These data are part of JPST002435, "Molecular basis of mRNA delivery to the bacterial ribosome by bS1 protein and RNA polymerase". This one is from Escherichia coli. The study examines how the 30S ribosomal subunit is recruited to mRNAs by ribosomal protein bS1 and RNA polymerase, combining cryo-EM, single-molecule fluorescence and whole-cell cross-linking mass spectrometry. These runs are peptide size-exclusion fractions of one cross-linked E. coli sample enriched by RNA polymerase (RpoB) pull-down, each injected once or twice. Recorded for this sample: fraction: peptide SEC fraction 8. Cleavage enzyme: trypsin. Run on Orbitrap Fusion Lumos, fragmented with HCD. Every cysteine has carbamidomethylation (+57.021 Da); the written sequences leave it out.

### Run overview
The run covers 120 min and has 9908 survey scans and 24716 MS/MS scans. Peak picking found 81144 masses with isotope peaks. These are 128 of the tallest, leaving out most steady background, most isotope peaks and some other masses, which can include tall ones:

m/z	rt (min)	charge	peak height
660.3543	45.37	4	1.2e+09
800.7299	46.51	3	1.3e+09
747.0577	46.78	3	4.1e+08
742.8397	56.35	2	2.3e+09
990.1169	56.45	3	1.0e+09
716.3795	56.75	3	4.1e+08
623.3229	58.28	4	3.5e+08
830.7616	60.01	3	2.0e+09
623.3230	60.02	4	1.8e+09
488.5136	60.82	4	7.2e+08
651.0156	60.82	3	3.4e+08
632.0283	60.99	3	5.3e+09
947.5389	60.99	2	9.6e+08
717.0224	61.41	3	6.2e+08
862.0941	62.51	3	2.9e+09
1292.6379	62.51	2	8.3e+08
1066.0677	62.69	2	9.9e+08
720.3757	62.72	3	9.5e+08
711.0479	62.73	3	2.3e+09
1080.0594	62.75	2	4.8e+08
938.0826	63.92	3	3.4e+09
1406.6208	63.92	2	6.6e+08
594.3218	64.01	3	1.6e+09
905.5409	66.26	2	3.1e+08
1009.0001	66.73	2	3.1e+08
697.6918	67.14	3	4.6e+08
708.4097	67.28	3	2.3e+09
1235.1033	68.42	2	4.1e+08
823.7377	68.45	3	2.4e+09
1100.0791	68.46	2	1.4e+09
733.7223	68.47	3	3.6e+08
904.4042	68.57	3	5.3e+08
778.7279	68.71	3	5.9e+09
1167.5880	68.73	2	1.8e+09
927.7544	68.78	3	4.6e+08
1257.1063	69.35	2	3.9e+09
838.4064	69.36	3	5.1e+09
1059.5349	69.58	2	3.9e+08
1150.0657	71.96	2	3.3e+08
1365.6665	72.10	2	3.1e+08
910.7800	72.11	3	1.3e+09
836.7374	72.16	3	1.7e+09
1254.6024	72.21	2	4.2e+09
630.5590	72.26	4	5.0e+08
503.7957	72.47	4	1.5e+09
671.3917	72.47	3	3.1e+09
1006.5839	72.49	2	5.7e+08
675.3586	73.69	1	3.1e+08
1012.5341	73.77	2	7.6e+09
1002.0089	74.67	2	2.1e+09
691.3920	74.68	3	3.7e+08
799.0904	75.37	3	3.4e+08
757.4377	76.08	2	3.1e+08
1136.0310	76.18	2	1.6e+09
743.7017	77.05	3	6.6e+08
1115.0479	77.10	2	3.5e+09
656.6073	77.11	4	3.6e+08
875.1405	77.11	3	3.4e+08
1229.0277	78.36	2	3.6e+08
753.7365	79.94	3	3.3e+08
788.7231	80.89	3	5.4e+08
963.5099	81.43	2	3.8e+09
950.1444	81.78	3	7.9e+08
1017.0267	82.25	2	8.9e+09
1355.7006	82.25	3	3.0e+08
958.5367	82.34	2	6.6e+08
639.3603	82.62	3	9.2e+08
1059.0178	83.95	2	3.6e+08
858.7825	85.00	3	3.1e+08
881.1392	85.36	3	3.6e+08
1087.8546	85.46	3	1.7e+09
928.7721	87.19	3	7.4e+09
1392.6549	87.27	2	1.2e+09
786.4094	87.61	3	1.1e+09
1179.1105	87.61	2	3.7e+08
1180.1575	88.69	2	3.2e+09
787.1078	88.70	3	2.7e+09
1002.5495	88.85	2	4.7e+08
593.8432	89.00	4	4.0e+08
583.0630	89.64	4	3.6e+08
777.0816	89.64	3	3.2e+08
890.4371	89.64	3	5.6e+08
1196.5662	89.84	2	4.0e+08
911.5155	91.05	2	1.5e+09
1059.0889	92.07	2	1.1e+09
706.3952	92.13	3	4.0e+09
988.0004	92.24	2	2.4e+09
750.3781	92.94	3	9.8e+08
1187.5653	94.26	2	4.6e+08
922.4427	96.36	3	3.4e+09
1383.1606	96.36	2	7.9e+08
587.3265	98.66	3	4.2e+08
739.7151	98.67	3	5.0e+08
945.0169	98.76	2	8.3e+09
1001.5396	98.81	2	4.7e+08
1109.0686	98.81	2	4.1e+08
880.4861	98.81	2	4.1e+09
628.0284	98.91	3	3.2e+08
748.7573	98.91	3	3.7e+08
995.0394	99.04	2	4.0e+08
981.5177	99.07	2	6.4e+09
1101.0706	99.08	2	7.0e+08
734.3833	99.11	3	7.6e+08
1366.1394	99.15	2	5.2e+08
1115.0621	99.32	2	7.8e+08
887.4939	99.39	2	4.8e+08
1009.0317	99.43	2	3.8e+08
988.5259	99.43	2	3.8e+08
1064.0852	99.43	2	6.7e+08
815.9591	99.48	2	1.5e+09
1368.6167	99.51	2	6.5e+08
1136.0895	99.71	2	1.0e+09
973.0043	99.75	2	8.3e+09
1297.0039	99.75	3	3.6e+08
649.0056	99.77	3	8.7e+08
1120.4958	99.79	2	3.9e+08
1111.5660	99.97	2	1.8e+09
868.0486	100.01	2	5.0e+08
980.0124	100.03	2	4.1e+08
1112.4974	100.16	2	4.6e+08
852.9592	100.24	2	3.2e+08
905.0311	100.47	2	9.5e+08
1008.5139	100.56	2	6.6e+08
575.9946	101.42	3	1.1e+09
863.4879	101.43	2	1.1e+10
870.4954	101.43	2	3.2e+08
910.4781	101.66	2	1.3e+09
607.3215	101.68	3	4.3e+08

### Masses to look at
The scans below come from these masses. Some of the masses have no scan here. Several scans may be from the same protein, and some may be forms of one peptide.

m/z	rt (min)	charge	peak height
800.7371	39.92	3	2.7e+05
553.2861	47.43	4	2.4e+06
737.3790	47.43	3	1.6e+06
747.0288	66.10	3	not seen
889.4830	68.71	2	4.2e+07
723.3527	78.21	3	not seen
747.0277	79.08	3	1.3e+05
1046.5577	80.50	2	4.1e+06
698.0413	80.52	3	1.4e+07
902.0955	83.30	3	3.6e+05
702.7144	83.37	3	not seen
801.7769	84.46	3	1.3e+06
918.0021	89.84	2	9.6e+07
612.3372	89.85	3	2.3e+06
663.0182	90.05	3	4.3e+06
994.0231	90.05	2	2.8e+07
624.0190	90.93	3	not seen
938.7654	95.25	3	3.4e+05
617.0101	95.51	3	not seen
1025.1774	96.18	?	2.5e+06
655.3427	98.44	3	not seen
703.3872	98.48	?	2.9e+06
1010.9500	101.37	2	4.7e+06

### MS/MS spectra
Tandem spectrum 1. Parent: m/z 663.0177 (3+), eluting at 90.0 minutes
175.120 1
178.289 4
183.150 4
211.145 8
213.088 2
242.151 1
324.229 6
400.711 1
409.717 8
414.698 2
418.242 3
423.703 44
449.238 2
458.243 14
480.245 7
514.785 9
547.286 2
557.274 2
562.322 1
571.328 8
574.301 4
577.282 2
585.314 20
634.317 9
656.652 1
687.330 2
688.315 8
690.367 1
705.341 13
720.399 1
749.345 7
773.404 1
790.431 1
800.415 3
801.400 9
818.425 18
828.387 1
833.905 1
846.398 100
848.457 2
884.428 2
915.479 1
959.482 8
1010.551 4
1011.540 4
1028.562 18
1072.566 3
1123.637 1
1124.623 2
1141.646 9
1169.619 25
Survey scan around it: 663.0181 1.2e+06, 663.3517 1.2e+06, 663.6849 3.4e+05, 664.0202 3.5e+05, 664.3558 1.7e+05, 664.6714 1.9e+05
Leading candidate: QLAFNMLPLLPDSEGSVR
Probability correct: 0.99
Fragment annotation:
y1 175.12
LP-CO internal 183.15
LP internal 211.15
PD internal 213.09
b2 242.15
LPL internal 324.23
y8-H2O 2+ 414.70
y4 418.24
y8 2+ 423.70
y9 2+ 480.25
y5 547.29
b5-NH3 557.27
b5 574.30
y11 2+ 585.31
y6 634.32
b6-H2O 687.33
b6-NH3 688.32
b6 705.34
y7 749.35
a7 790.43
b7-H2O 800.42
b7-NH3 801.40
b7 818.43
y8-H2O 828.39
y8 846.40
b8 915.48
y9 959.48
b9-H2O 1010.55
b9-NH3 1011.54
b9 1028.56
y10 1072.57
b10-H2O 1123.64
b10-NH3 1124.62
b10 1141.65
y11 1169.62

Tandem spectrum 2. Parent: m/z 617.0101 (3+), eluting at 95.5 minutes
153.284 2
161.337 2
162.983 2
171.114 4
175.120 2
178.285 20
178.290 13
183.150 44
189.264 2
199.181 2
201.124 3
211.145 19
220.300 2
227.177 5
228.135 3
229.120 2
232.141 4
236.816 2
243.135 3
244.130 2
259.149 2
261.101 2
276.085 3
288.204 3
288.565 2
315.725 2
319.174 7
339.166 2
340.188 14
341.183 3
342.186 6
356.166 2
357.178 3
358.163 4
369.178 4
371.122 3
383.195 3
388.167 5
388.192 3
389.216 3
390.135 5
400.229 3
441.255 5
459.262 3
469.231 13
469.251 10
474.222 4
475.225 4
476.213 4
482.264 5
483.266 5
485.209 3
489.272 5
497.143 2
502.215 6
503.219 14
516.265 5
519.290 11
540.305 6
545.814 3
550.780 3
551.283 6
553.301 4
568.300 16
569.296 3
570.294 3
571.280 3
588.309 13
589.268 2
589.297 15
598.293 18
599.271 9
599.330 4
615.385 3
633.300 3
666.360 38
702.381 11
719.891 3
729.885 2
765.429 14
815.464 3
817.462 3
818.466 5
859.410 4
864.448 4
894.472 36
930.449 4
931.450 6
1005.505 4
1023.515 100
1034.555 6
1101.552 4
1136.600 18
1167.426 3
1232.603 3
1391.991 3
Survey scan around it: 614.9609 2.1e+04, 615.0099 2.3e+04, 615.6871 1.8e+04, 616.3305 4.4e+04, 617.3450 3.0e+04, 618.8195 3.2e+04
Leading candidate: no confident match

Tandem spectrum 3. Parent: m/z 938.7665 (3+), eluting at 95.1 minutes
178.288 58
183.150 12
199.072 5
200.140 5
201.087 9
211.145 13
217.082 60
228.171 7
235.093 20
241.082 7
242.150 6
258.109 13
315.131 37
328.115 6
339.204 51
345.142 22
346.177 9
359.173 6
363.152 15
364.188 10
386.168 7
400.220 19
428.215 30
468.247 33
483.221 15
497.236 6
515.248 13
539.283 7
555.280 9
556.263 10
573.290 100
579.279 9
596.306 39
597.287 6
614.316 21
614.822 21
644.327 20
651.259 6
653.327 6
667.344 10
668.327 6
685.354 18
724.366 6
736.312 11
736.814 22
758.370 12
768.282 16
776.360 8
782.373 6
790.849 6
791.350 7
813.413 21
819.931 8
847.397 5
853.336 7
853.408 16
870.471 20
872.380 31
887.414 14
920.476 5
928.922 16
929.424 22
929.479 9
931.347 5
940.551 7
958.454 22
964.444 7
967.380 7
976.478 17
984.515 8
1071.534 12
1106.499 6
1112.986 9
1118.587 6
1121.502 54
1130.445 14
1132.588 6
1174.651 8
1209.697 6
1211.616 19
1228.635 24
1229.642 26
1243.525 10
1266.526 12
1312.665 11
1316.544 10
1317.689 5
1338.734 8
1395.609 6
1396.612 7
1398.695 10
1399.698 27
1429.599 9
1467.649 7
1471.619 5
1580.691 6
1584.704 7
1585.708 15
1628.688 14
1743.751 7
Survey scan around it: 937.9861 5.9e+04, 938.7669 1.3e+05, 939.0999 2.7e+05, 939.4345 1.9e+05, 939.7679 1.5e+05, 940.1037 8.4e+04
Leading candidate: AENISVAQYCQMANYLAENAPLQES
Probability correct: 0.99
Fragment annotation:
b2 201.09
y2-H2O 217.08
y2 235.09
b3 315.13
PLQ internal 339.20
y3-H2O 345.14
y3 363.15
AENA internal 386.17
a4 400.22
b4 428.22
PLQE internal 468.25
b5-H2O 497.24
b5 515.25
y5-H2O 555.28
y5-NH3 556.26
y5 573.29
b6-H2O 596.31
b6-NH3 597.29
b6 614.32
y6 644.33
b7-H2O 667.34
b7-NH3 668.33
b7 685.35
y7 758.37
b8 813.41
y8 887.41
y9 958.45
b9 976.48
y10 1071.53
b12 1395.61
b12 M+1 1396.61
b14 1580.69
b15 1743.75

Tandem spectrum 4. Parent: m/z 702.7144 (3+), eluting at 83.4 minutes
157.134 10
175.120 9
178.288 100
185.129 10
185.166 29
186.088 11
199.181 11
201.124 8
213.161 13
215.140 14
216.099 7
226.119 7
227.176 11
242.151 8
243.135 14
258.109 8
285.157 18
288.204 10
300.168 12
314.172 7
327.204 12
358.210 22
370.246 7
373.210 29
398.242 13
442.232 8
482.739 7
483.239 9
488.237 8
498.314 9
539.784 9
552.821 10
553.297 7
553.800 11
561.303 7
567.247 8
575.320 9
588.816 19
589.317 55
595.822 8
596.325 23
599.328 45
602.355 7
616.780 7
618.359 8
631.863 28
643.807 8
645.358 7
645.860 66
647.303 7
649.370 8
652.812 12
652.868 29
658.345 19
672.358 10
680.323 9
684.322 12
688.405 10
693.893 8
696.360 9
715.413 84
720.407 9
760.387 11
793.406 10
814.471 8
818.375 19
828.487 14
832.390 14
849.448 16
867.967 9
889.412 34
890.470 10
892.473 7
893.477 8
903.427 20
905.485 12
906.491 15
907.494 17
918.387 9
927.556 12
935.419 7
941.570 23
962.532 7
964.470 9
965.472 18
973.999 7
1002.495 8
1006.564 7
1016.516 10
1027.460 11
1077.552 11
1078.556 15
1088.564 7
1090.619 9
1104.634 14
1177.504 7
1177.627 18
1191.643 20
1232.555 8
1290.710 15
Leading candidate: KATLD(me)TLALYLACGIDPEK
Probability correct: 0.30
Could also be: K(me)ATLDTLALYLACGIDPEK - 0.10
The site of the modification is ambiguous.
Fragment annotation (best match):
b6-NH3 2+ 314.17
y3 373.21
y4 488.24
b10 2+ 552.82
y6 658.35
y7 818.38
b8 828.49
y8 889.41
b9 941.57
y9 1002.50
b10 1104.63

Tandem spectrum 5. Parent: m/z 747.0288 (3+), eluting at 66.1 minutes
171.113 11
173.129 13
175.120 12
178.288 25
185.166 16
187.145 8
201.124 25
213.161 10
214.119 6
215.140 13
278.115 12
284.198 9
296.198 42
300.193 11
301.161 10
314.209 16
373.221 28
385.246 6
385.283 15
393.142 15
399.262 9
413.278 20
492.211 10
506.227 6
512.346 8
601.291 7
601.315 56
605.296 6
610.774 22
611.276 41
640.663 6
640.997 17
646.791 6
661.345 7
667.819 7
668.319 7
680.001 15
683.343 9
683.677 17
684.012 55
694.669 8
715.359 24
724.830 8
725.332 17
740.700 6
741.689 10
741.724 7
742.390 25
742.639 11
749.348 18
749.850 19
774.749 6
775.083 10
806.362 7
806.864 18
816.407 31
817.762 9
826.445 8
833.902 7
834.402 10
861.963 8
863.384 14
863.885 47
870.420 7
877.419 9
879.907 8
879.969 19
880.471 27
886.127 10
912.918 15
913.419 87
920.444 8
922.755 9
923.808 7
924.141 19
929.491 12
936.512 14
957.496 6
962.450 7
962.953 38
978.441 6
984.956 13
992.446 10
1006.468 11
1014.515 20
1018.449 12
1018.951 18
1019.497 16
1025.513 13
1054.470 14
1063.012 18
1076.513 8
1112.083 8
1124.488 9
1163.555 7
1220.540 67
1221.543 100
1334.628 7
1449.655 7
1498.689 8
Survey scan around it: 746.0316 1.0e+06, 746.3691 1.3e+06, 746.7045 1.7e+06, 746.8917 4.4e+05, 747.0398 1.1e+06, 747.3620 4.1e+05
Leading candidate: AVITATQMMESM(ox)ITNPMPTR
Probability correct: 0.85
Fragment annotation:
b2 171.11
y1 175.12
b3 284.20
y5 2+ 301.16
y3 373.22
b4 385.25
y5 601.32
y6 715.36
y7 816.41
y8 929.49
y17 2+ 978.44
b10 1076.51
b11 1163.56
Probably co-isolated: ISLVVNYDIPMDSESYVHR (3+, m/z 746.37): b2 201.12, b3 314.21, b4 413.28, b5 512.35, y5 661.35, y7 877.42, y8 992.45, y10 1220.54

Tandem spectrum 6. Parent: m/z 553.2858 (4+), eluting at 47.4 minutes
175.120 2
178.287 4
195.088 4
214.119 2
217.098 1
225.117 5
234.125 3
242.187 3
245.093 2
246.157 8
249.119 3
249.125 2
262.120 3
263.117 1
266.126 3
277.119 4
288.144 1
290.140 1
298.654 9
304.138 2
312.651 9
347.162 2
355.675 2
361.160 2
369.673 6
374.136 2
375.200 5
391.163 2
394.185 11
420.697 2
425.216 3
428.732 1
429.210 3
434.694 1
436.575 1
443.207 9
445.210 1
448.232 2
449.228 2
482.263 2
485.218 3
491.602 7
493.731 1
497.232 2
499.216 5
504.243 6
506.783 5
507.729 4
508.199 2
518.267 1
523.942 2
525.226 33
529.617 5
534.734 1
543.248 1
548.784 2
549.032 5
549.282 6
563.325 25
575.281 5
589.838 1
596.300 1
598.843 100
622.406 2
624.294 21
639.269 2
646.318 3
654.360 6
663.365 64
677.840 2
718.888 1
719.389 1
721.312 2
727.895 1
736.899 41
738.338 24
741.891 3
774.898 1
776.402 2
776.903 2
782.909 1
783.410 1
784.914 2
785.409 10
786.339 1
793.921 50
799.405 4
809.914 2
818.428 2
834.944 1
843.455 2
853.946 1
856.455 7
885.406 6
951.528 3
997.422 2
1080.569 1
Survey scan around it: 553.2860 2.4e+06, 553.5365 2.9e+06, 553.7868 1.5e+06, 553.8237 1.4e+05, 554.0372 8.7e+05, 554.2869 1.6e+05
Leading candidate: GHAQMVNFEALRPLAAEEAR
Probability correct: 0.99
Fragment annotation:
y1 175.12
b2 195.09
VN internal 214.12
NF-CO internal 234.13
y2 246.16
FE-CO internal 249.13
NF internal 262.12
b5 2+ 263.12
b3 266.13
FE internal 277.12
y5 2+ 288.14
b6-NH3 2+ 304.14
b6 2+ 312.65
b7-NH3 2+ 361.16
b7 2+ 369.67
y3 375.20
NFE internal 391.16
b4 394.19
y8 2+ 428.73
b8-NH3 2+ 434.69
b8 2+ 443.21
PLAAE internal 482.26
y13 3+ 491.60
a5 497.23
b9-NH3 2+ 499.22
y4 504.24
y9 2+ 506.78
b9 2+ 507.73
b5-NH3 508.20
b5 525.23
y14 3+ 529.62
b10-NH3 2+ 534.73
b10 2+ 543.25
parent-H2O 4+ 548.78
parent-NH3 4+ 549.03
parent-NH3 4+ M+1 549.28
y10 2+ 563.33
y5 575.28
y11-H2O 2+ 589.84
a6 596.30
y11 2+ 598.84
b6 624.29
y6 646.32
y12-H2O 2+ 654.36
y12 2+ 663.37
b12 2+ 677.84
b7-NH3 721.31
y13-H2O 2+ 727.90
y13 2+ 736.90
b7 738.34
b14 2+ 782.91
b14 2+ M+1 783.41
y14-H2O 2+ 784.91
y14-NH3 2+ 785.41
y14 2+ 793.92
b15-NH3 2+ 809.91
b15 2+ 818.43
y15-NH3 2+ 834.94
y15 2+ 843.46
b16 2+ 853.95
y8 856.46
b8 885.41
b9-NH3 997.42

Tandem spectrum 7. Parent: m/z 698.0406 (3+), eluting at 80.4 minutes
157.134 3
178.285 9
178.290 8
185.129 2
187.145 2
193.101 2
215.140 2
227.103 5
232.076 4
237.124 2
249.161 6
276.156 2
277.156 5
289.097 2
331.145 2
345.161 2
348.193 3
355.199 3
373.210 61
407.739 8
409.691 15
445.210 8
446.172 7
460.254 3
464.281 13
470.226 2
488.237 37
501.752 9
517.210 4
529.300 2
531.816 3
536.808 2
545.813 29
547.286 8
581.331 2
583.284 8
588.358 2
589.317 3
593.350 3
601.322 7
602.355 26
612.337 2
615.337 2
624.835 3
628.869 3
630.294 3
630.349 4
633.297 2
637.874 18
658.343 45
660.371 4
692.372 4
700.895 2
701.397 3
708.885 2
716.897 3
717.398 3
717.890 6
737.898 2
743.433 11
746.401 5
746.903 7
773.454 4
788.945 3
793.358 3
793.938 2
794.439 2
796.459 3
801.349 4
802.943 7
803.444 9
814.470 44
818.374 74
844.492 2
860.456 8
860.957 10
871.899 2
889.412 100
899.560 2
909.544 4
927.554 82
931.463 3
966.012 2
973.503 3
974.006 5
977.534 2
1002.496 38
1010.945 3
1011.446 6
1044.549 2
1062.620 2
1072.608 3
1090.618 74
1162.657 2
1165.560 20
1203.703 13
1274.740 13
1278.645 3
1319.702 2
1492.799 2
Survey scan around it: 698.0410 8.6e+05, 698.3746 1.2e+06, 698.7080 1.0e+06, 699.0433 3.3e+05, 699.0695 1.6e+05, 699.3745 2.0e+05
Leading candidate: KATLDTLALYLACGIDPEK
Probability correct: 0.99
Fragment annotation:
LA-CO internal 157.13
LA internal 185.13
TL-CO internal 187.15
TL internal 215.14
PE internal 227.10
AC internal 232.08
LY-CO internal 249.16
y2 276.16
LY internal 277.16
ACG internal 289.10
CGI internal 331.15
LAC internal 345.16
ALY internal 348.19
y3-H2O 355.20
y3 373.21
b8 2+ 407.74
y7 2+ 409.69
y8 2+ 445.21
CGID internal 446.17
b9 2+ 464.28
y4-H2O 470.23
y4 488.24
y9 2+ 501.75
b5 529.30
b10-H2O 2+ 536.81
b10 2+ 545.81
y10 2+ 583.28
b11-H2O 2+ 593.35
y5 601.32
b11 2+ 602.36
b6-H2O 612.34
b12-H2O 2+ 628.87
b6 630.35
b12 2+ 637.87
y6 658.34
b13-H2O 2+ 708.89
b13 2+ 717.89
b7 743.43
b14 2+ 746.40
b14 2+ M+1 746.90
b15-H2O 2+ 793.94
b15-H2O 2+ M+1 794.44
b8-H2O 796.46
y7-NH3 801.35
b15 2+ 802.94
b15 2+ M+1 803.44
b8 814.47
y7 818.37
b16 2+ 860.46
b16 2+ M+1 860.96
y8 889.41
a9 899.56
b9-H2O 909.54
b9 927.55
b18 2+ 973.50
b18 2+ M+1 974.01
y9 1002.50
a10 1062.62
b10-H2O 1072.61
b10 1090.62
y10 1165.56
b11 1203.70
b12 1274.74
y11 1278.65

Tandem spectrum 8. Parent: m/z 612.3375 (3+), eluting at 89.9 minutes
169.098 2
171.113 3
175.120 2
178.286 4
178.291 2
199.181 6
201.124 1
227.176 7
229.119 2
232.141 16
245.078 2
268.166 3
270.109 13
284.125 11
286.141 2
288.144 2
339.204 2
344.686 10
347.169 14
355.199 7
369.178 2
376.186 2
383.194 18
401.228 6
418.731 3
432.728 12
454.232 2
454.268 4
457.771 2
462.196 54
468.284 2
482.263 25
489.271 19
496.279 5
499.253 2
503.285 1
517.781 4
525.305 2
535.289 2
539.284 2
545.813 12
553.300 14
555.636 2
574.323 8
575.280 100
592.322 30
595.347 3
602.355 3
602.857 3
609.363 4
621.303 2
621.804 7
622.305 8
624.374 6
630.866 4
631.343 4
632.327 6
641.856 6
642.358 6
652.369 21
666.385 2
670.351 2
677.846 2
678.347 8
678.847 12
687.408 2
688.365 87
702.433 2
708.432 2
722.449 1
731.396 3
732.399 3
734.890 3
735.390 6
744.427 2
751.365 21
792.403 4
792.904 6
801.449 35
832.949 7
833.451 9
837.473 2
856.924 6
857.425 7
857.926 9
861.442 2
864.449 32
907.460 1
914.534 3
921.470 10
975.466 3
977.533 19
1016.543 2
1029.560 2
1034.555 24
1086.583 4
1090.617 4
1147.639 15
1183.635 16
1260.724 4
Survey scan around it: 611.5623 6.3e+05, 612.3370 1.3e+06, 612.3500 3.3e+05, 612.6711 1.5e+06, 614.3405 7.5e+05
Leading candidate: GLPADVVPGDILLLDDGR
Probability correct: 0.99
Fragment annotation:
PA internal 169.10
b2 171.11
y1 175.12
IL-CO internal 199.18
IL internal 227.18
y2 232.14
b3 268.17
PGD internal 270.11
PAD internal 284.13
ADV internal 286.14
y5 2+ 288.14
b4 339.20
y6 2+ 344.69
y3 347.17
VPGD internal 369.18
PADV internal 383.19
y7 2+ 401.23
b5 454.23
y8 2+ 457.77
y4 462.20
PADVV internal 482.26
PGDIL internal 496.28
a6 525.31
b6-H2O 535.29
b6 553.30
y16 3+ 555.64
y5 575.28
y11 2+ 592.32
PGDILL internal 609.36
a7 624.37
y12 2+ 641.86
y12 2+ M+1 642.36
b7 652.37
y6-H2O 670.35
y6 688.37
y7 801.45
y16 2+ 832.95
y16 2+ M+1 833.45
y8 914.53
b10 921.47
b11-H2O 1016.54
y9 1029.56
b11 1034.56
y10 1086.58
b12 1147.64
y11 1183.64
b13 1260.72
Probably co-isolated: LDRDIRDPMELLDEVENELK (4+, m/z 611.31): b2 229.12, y4 503.29, y5 632.33, y6 731.40, y8 975.47

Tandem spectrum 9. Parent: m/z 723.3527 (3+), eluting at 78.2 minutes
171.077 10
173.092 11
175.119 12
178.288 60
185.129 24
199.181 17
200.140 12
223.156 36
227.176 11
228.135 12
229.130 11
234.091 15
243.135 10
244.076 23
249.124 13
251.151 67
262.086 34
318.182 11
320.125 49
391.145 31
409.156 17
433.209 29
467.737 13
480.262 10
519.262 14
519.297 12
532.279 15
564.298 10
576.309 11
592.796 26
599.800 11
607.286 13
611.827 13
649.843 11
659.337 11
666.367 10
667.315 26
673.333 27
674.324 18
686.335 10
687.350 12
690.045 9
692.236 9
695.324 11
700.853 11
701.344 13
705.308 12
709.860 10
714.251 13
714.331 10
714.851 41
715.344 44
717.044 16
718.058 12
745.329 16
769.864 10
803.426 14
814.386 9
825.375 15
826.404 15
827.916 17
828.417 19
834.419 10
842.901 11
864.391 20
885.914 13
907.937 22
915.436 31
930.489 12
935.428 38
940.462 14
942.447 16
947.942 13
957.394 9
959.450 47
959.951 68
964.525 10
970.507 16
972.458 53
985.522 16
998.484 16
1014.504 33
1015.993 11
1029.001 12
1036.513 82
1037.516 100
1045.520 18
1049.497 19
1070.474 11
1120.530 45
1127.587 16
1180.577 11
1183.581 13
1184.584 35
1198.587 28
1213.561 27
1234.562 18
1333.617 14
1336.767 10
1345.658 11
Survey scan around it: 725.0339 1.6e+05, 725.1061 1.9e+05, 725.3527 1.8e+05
Leading candidate: HLFSYTDAIADMHFMLQK
Probability correct: 0.99
Fragment annotation:
a2 223.16
b2 251.15
y7 2+ 467.74
y4 519.30
y5 666.37
y12-H2O 2+ 701.34
y6 803.43
b14 2+ 825.38
b7 864.39
y15 2+ 885.91
b8 935.43
y16 2+ 959.45
y16 2+ M+1 959.95
y17 2+ 1015.99
y8 1049.50
y9 1120.53

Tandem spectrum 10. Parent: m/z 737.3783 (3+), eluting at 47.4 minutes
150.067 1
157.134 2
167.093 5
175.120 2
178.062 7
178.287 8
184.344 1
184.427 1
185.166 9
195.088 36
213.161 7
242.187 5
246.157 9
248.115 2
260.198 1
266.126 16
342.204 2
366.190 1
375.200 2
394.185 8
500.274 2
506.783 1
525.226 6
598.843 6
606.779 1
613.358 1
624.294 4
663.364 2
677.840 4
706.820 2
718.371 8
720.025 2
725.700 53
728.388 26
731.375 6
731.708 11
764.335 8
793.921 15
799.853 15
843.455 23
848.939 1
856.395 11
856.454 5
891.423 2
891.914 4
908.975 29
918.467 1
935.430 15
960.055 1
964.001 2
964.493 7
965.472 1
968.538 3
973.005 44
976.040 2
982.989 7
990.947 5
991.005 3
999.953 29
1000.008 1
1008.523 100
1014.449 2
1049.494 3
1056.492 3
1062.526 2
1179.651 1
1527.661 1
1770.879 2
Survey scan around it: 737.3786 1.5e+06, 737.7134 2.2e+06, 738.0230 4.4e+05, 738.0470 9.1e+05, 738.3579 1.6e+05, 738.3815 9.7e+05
Same neutral mass as scan 6, in a different charge state and at about the same time. Recurring here: that scan's y2, y3, y8, y9 2+, y11 2+, y12 2+, y14 2+ and y15 2+.
Leading candidate: GHAQMVNFEALRPLAAEEAR
Probability correct: 0.99
Fragment annotation:
a2 167.09
y1 175.12
b2 195.09
y2 246.16
b3-H2O 248.12
b3 266.13
a4 366.19
y3 375.20
b4 394.19
y9 2+ 506.78
b5 525.23
y11 2+ 598.84
b6 624.29
y12 2+ 663.36
b12 2+ 677.84
y19 3+ 718.37
y13-NH3 2+ 728.39
parent-H2O 3+ 731.38
parent-NH3 3+ 731.71
y14 2+ 793.92
y15 2+ 843.46
y8 856.45
y16 2+ 908.98
b17 2+ 918.47
y17-H2O 2+ 964.00
y17-NH3 2+ 964.49
y17 2+ 973.01
b18 2+ 982.99
y18-NH3 2+ 1000.01
y18 2+ 1008.52
b9 1014.45
y11-NH3 1179.65

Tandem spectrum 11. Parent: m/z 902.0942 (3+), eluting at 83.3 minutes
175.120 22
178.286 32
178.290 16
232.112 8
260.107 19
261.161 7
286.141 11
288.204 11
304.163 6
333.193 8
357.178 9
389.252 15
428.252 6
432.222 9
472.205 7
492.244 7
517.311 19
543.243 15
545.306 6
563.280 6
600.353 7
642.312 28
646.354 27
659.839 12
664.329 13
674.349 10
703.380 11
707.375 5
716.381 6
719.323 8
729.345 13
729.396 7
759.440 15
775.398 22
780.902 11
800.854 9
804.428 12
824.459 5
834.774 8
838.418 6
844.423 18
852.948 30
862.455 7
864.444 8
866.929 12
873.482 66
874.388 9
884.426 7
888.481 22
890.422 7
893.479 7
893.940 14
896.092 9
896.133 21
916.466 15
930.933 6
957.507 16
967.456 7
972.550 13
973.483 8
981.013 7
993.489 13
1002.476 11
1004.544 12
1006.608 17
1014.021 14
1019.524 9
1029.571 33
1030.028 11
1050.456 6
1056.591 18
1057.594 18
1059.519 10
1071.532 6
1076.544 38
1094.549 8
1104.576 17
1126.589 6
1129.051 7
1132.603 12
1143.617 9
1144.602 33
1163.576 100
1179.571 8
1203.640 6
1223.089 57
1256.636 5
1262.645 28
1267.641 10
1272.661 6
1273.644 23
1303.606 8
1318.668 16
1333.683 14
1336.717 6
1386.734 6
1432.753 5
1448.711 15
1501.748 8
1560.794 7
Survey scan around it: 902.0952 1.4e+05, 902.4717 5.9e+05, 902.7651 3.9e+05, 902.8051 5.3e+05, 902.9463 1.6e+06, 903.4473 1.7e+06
Leading candidate: VCSTDDPDHPTVLYFLDEPVAWK
Probability correct: 0.99
Fragment annotation:
a2 232.11
b2 260.11
y2 333.19
y5 600.35
b13 2+ 719.32
y6 729.40
b14 2+ 800.85
y7 844.42
b15 2+ 874.39
parent-H2O 3+ 896.09
b16 2+ 930.93
y8 957.51
y17 2+ 1014.02
y18 2+ 1071.53
y9 1104.58
y19 2+ 1129.05
y20 2+ 1179.57
y21 2+ 1223.09
y10 1267.64

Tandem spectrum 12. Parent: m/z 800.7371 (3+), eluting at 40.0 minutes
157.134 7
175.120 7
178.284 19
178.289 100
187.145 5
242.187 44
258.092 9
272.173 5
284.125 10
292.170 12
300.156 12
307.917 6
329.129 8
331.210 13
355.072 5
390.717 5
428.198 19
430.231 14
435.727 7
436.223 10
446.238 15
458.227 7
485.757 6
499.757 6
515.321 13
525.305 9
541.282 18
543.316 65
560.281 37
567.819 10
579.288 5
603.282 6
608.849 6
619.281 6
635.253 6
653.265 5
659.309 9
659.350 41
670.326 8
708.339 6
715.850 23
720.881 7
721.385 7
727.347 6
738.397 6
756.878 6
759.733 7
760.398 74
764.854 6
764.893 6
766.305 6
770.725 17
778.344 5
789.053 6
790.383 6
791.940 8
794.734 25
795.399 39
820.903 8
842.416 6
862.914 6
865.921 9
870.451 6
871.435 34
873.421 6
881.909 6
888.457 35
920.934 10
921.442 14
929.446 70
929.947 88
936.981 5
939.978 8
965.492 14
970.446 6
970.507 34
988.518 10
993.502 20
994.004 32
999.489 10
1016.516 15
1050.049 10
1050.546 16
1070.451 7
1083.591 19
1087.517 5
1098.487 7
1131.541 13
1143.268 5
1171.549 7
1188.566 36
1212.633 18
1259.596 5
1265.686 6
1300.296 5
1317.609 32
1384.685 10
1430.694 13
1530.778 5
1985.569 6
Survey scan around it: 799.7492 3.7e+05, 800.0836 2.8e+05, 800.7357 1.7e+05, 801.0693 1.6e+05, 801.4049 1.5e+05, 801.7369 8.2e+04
Leading candidate: LKDSVPCAVIEGDQQTVND(me)AAR
Probability correct: 0.60
Could also be: LKDSVPCAVIEGDQQTVNDAAR(me) - 0.20
The site of the modification is ambiguous.
Fragment annotation (best match):
y1 175.12
b2 242.19
PC internal 258.09
IEG internal 300.16
PCA internal 329.13
VPCA internal 428.20
KDSV internal 430.23
y8-H2O 2+ 435.73
b8 2+ 436.22
y4 446.24
b9 2+ 485.76
y9-H2O 2+ 499.76
a5 515.32
b5-H2O 525.31
PCAVI internal 541.28
b5 543.32
y5 560.28
y12 2+ 659.31
y6 659.35
PCAVIE internal 670.33
y13 2+ 715.85
b14 2+ 756.88
y7 760.40
parent-H2O 3+ 794.73
b15 2+ 820.90
b16-NH3 2+ 862.91
y8-H2O 870.45
b8 871.44
y8 888.46
y17-NH3 2+ 920.93
y17-NH3 2+ M+1 921.44
y17 2+ 929.45
y17 2+ M+1 929.95
b9 970.51
y9-NH3 999.49
y9 1016.52
b10 1083.59
y10 1131.54
y11-NH3 1171.55
y11 1188.57
b11 1212.63
y12 1317.61
b13 1384.69
y13 1430.69

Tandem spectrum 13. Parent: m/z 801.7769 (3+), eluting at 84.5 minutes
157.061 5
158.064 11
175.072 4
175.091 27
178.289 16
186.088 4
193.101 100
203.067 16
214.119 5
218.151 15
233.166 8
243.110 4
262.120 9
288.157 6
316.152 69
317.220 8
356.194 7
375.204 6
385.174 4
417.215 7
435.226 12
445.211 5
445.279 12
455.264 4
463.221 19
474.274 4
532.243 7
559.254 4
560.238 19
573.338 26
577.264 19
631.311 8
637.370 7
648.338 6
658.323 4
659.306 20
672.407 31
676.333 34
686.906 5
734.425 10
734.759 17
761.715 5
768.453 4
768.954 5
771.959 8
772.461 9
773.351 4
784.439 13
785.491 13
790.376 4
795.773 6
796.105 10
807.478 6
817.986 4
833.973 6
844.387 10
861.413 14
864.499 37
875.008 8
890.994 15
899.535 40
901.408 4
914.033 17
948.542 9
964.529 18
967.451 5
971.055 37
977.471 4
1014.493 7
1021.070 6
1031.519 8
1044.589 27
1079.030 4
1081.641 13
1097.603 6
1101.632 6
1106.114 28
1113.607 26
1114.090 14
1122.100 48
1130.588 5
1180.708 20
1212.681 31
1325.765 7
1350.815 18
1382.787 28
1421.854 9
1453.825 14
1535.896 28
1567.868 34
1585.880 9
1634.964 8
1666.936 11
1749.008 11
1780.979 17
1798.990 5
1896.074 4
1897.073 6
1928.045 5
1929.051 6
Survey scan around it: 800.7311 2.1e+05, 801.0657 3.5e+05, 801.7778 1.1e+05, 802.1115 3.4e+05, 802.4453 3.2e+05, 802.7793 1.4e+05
Leading candidate: not identified

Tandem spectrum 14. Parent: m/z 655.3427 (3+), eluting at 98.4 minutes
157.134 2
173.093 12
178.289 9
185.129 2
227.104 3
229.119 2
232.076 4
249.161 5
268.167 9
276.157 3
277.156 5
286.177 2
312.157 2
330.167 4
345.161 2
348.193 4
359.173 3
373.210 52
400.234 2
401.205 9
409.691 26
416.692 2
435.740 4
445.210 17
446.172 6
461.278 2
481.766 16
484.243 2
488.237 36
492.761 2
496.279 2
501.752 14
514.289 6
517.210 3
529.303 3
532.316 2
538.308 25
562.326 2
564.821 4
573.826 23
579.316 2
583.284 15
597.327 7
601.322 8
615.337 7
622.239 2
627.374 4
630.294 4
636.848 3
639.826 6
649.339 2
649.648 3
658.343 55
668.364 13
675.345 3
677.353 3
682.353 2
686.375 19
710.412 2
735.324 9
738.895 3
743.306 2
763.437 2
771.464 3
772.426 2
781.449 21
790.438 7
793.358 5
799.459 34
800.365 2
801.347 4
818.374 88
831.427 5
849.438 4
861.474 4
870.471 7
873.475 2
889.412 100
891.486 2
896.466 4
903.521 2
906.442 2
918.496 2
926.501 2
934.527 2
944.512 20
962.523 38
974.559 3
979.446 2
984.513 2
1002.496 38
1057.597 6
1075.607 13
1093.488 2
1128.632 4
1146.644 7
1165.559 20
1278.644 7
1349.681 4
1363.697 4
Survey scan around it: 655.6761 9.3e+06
Against scan 7, this peptide measures about 128.09 Da lighter. The peaks in common include scan 7's y7 2+, y8, y8 2+, y9, y9 2+, y10, y10 2+ and y11. Moved by the same mass: that scan's b5 to 401.21 (b4 here), b7 to 615.34 (b6 here), b8 to 686.38 (b7 here), b9 to 799.46 (b8 here), b10 to 962.52 (b9 here).
Leading candidate: ATLDTLALYLACGIDPEK
Probability correct: 0.98
Fragment annotation:
LA-CO internal 157.13
b2 173.09
LA internal 185.13
PE internal 227.10
LD internal 229.12
AC internal 232.08
LY-CO internal 249.16
b3-H2O 268.17
y2 276.16
LY internal 277.16
b3 286.18
TLD-H2O internal 312.16
TLD internal 330.17
LAC internal 345.16
ALY internal 348.19
y3 373.21
b4 401.21
y7 2+ 409.69
y8 2+ 445.21
CGID internal 446.17
LALY internal 461.28
b5-H2O 484.24
y4 488.24
y9 2+ 501.75
y10 2+ 583.28
b6-H2O 597.33
y5 601.32
b6 615.34
y11 2+ 639.83
parent-H2O 3+ 649.34
y6 658.34
b7-H2O 668.36
y12 2+ 675.35
b7 686.38
a8 771.46
b8-H2O 781.45
b8 799.46
y7-H2O 800.37
y7-NH3 801.35
y7 818.37
y8 889.41
y16 2+ 896.47
a9 934.53
b9-H2O 944.51
b9 962.52
y9 1002.50
b10-H2O 1057.60
b10 1075.61
b11-H2O 1128.63
b11 1146.64
y10 1165.56
y11 1278.64
y12 1349.68
b13 1363.70

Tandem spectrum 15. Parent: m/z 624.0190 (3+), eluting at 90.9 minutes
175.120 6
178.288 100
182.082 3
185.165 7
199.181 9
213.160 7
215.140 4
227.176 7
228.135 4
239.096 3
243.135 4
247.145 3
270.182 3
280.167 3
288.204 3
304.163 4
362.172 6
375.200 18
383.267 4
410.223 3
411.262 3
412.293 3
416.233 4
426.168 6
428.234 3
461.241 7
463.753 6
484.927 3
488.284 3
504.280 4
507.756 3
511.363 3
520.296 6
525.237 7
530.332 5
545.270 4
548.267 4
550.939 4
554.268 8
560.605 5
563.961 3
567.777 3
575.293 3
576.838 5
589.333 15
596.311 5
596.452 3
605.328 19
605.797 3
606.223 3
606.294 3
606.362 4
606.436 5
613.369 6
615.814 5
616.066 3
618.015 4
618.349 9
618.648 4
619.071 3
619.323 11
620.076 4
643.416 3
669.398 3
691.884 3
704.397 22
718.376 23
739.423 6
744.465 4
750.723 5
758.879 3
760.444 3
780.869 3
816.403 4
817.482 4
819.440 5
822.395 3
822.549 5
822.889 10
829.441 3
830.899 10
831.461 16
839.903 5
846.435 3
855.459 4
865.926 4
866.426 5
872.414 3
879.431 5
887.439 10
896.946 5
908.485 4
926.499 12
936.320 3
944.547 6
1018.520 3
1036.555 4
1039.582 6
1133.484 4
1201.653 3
Leading candidate: VLGATGAVGEALLETLAER
Probability correct: 0.99
Fragment annotation:
y1 175.12
a2 185.17
b2 213.16
GAV internal 228.14
b3 270.18
y2 304.16
y3 375.20
y7 2+ 416.23
y4 488.28
y5 589.33
parent-H2O 3+ 618.02
parent-H2O 3+ M+1 618.35
b8 669.40
y6 718.38
y17 2+ 829.44
y7 831.46
b10 855.46
b11-H2O 908.49
b11 926.50
y8 944.55
b12 1039.58
y11 1201.65

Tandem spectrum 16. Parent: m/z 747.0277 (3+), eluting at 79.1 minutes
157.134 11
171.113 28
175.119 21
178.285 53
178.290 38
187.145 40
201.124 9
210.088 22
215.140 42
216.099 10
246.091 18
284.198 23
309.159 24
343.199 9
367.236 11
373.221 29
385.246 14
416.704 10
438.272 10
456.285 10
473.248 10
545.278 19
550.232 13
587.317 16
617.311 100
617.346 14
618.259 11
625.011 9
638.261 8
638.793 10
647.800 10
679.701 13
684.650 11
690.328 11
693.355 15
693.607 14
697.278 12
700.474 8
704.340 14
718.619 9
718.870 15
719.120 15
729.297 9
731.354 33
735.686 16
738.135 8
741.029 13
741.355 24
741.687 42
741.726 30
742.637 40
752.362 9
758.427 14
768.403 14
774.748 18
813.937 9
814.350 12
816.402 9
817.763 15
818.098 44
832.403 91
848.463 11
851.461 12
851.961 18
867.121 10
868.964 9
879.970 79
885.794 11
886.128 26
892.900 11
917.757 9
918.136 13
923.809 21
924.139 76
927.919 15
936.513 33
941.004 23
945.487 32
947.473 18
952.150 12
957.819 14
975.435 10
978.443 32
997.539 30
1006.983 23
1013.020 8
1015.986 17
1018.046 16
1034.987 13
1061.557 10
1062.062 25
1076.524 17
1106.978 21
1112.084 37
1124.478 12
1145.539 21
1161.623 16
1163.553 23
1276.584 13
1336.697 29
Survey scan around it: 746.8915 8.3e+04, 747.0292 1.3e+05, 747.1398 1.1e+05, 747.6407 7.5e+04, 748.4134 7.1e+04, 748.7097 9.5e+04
The same precursor as scan 5, but 13 min later. A modification may sit on another residue here, which would move the fragments between the two sites. Shared peaks include that scan's b2, b3, b4, b10, b11, y1, y3 and y17 2+.
Leading candidate: AVITATQMMESMITNPM(ox)PTR
Probability correct: 0.99
Fragment annotation:
b2 171.11
y1 175.12
b3 284.20
y5 2+ 309.16
b4-H2O 367.24
y3 373.22
b4 385.25
y7 2+ 416.70
b5-H2O 438.27
b5 456.29
y8 2+ 473.25
y5 617.31
y18 3+ 690.33
y6 731.35
parent-H2O 3+ 741.03
parent-NH3 3+ 741.36
parent-NH3 3+ M+1 741.69
y7-CH4SO 768.40
y7 832.40
y16 2+ 927.92
y8 945.49
b9 947.47
y17 2+ 978.44
y18 2+ 1034.99
b10 1076.52
b11-H2O 1145.54
b11 1163.55
b12-H2O 1276.58

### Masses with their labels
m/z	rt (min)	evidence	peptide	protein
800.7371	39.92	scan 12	LKDSVPCAVIEGDQQTVND(me)AAR (uncertain)	hypB, if the peptide is right
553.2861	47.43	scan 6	GHAQMVNFEALRPLAAEEAR	usg
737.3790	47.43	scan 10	GHAQMVNFEALRPLAAEEAR	usg
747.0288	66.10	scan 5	AVITATQMMESM(ox)ITNPMPTR	pykA
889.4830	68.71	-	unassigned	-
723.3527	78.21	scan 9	HLFSYTDAIADMHFMLQK	rsmA
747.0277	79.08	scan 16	AVITATQMMESMITNPM(ox)PTR	pykA
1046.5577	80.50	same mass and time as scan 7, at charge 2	KATLDTLALYLACGIDPEK	trpS
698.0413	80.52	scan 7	KATLDTLALYLACGIDPEK	trpS
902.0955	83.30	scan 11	VCSTDDPDHPTVLYFLDEPVAWK	rsuA
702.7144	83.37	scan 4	KATLD(me)TLALYLACGIDPEK (only a guess)	trpS, if the peptide is right
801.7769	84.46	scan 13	unassigned	-
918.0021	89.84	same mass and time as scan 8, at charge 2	GLPADVVPGDILLLDDGR	pykA
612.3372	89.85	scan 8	GLPADVVPGDILLLDDGR	pykA
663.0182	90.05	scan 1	QLAFNMLPLLPDSEGSVR	usg
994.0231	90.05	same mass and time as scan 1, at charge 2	QLAFNMLPLLPDSEGSVR	usg
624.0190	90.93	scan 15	VLGATGAVGEALLETLAER	usg
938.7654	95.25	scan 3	AENISVAQYCQMANYLAENAPLQES	rsmA
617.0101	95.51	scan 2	unassigned	-
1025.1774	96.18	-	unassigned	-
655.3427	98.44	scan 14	ATLDTLALYLACGIDPEK	trpS
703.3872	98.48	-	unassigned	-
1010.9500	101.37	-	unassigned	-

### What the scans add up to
- Scans 1, 6, 10 and 15: 3 peptides of USG-1 protein (usg, P08390). These scans cover residues 9-27, 194-211 and 243-262 of its 337 residues.
- Scans 3 and 9: 2 peptides of Ribosomal RNA small subunit methyltransferase A (rsmA, P06992). These scans cover residues 125-142 and 249-273 of its 273 residues.
- Scans 5, 8 and 16: 2 peptides of Pyruvate kinase II (pykA, P21599). These scans cover residues 116-133 and 279-298 of its 480 residues.
- Scans 7 and 14: 2 peptides of Tryptophan--tRNA ligase (trpS, P00954). These scans cover residues 58-76 of its 334 residues. Scan 4 may belong here too.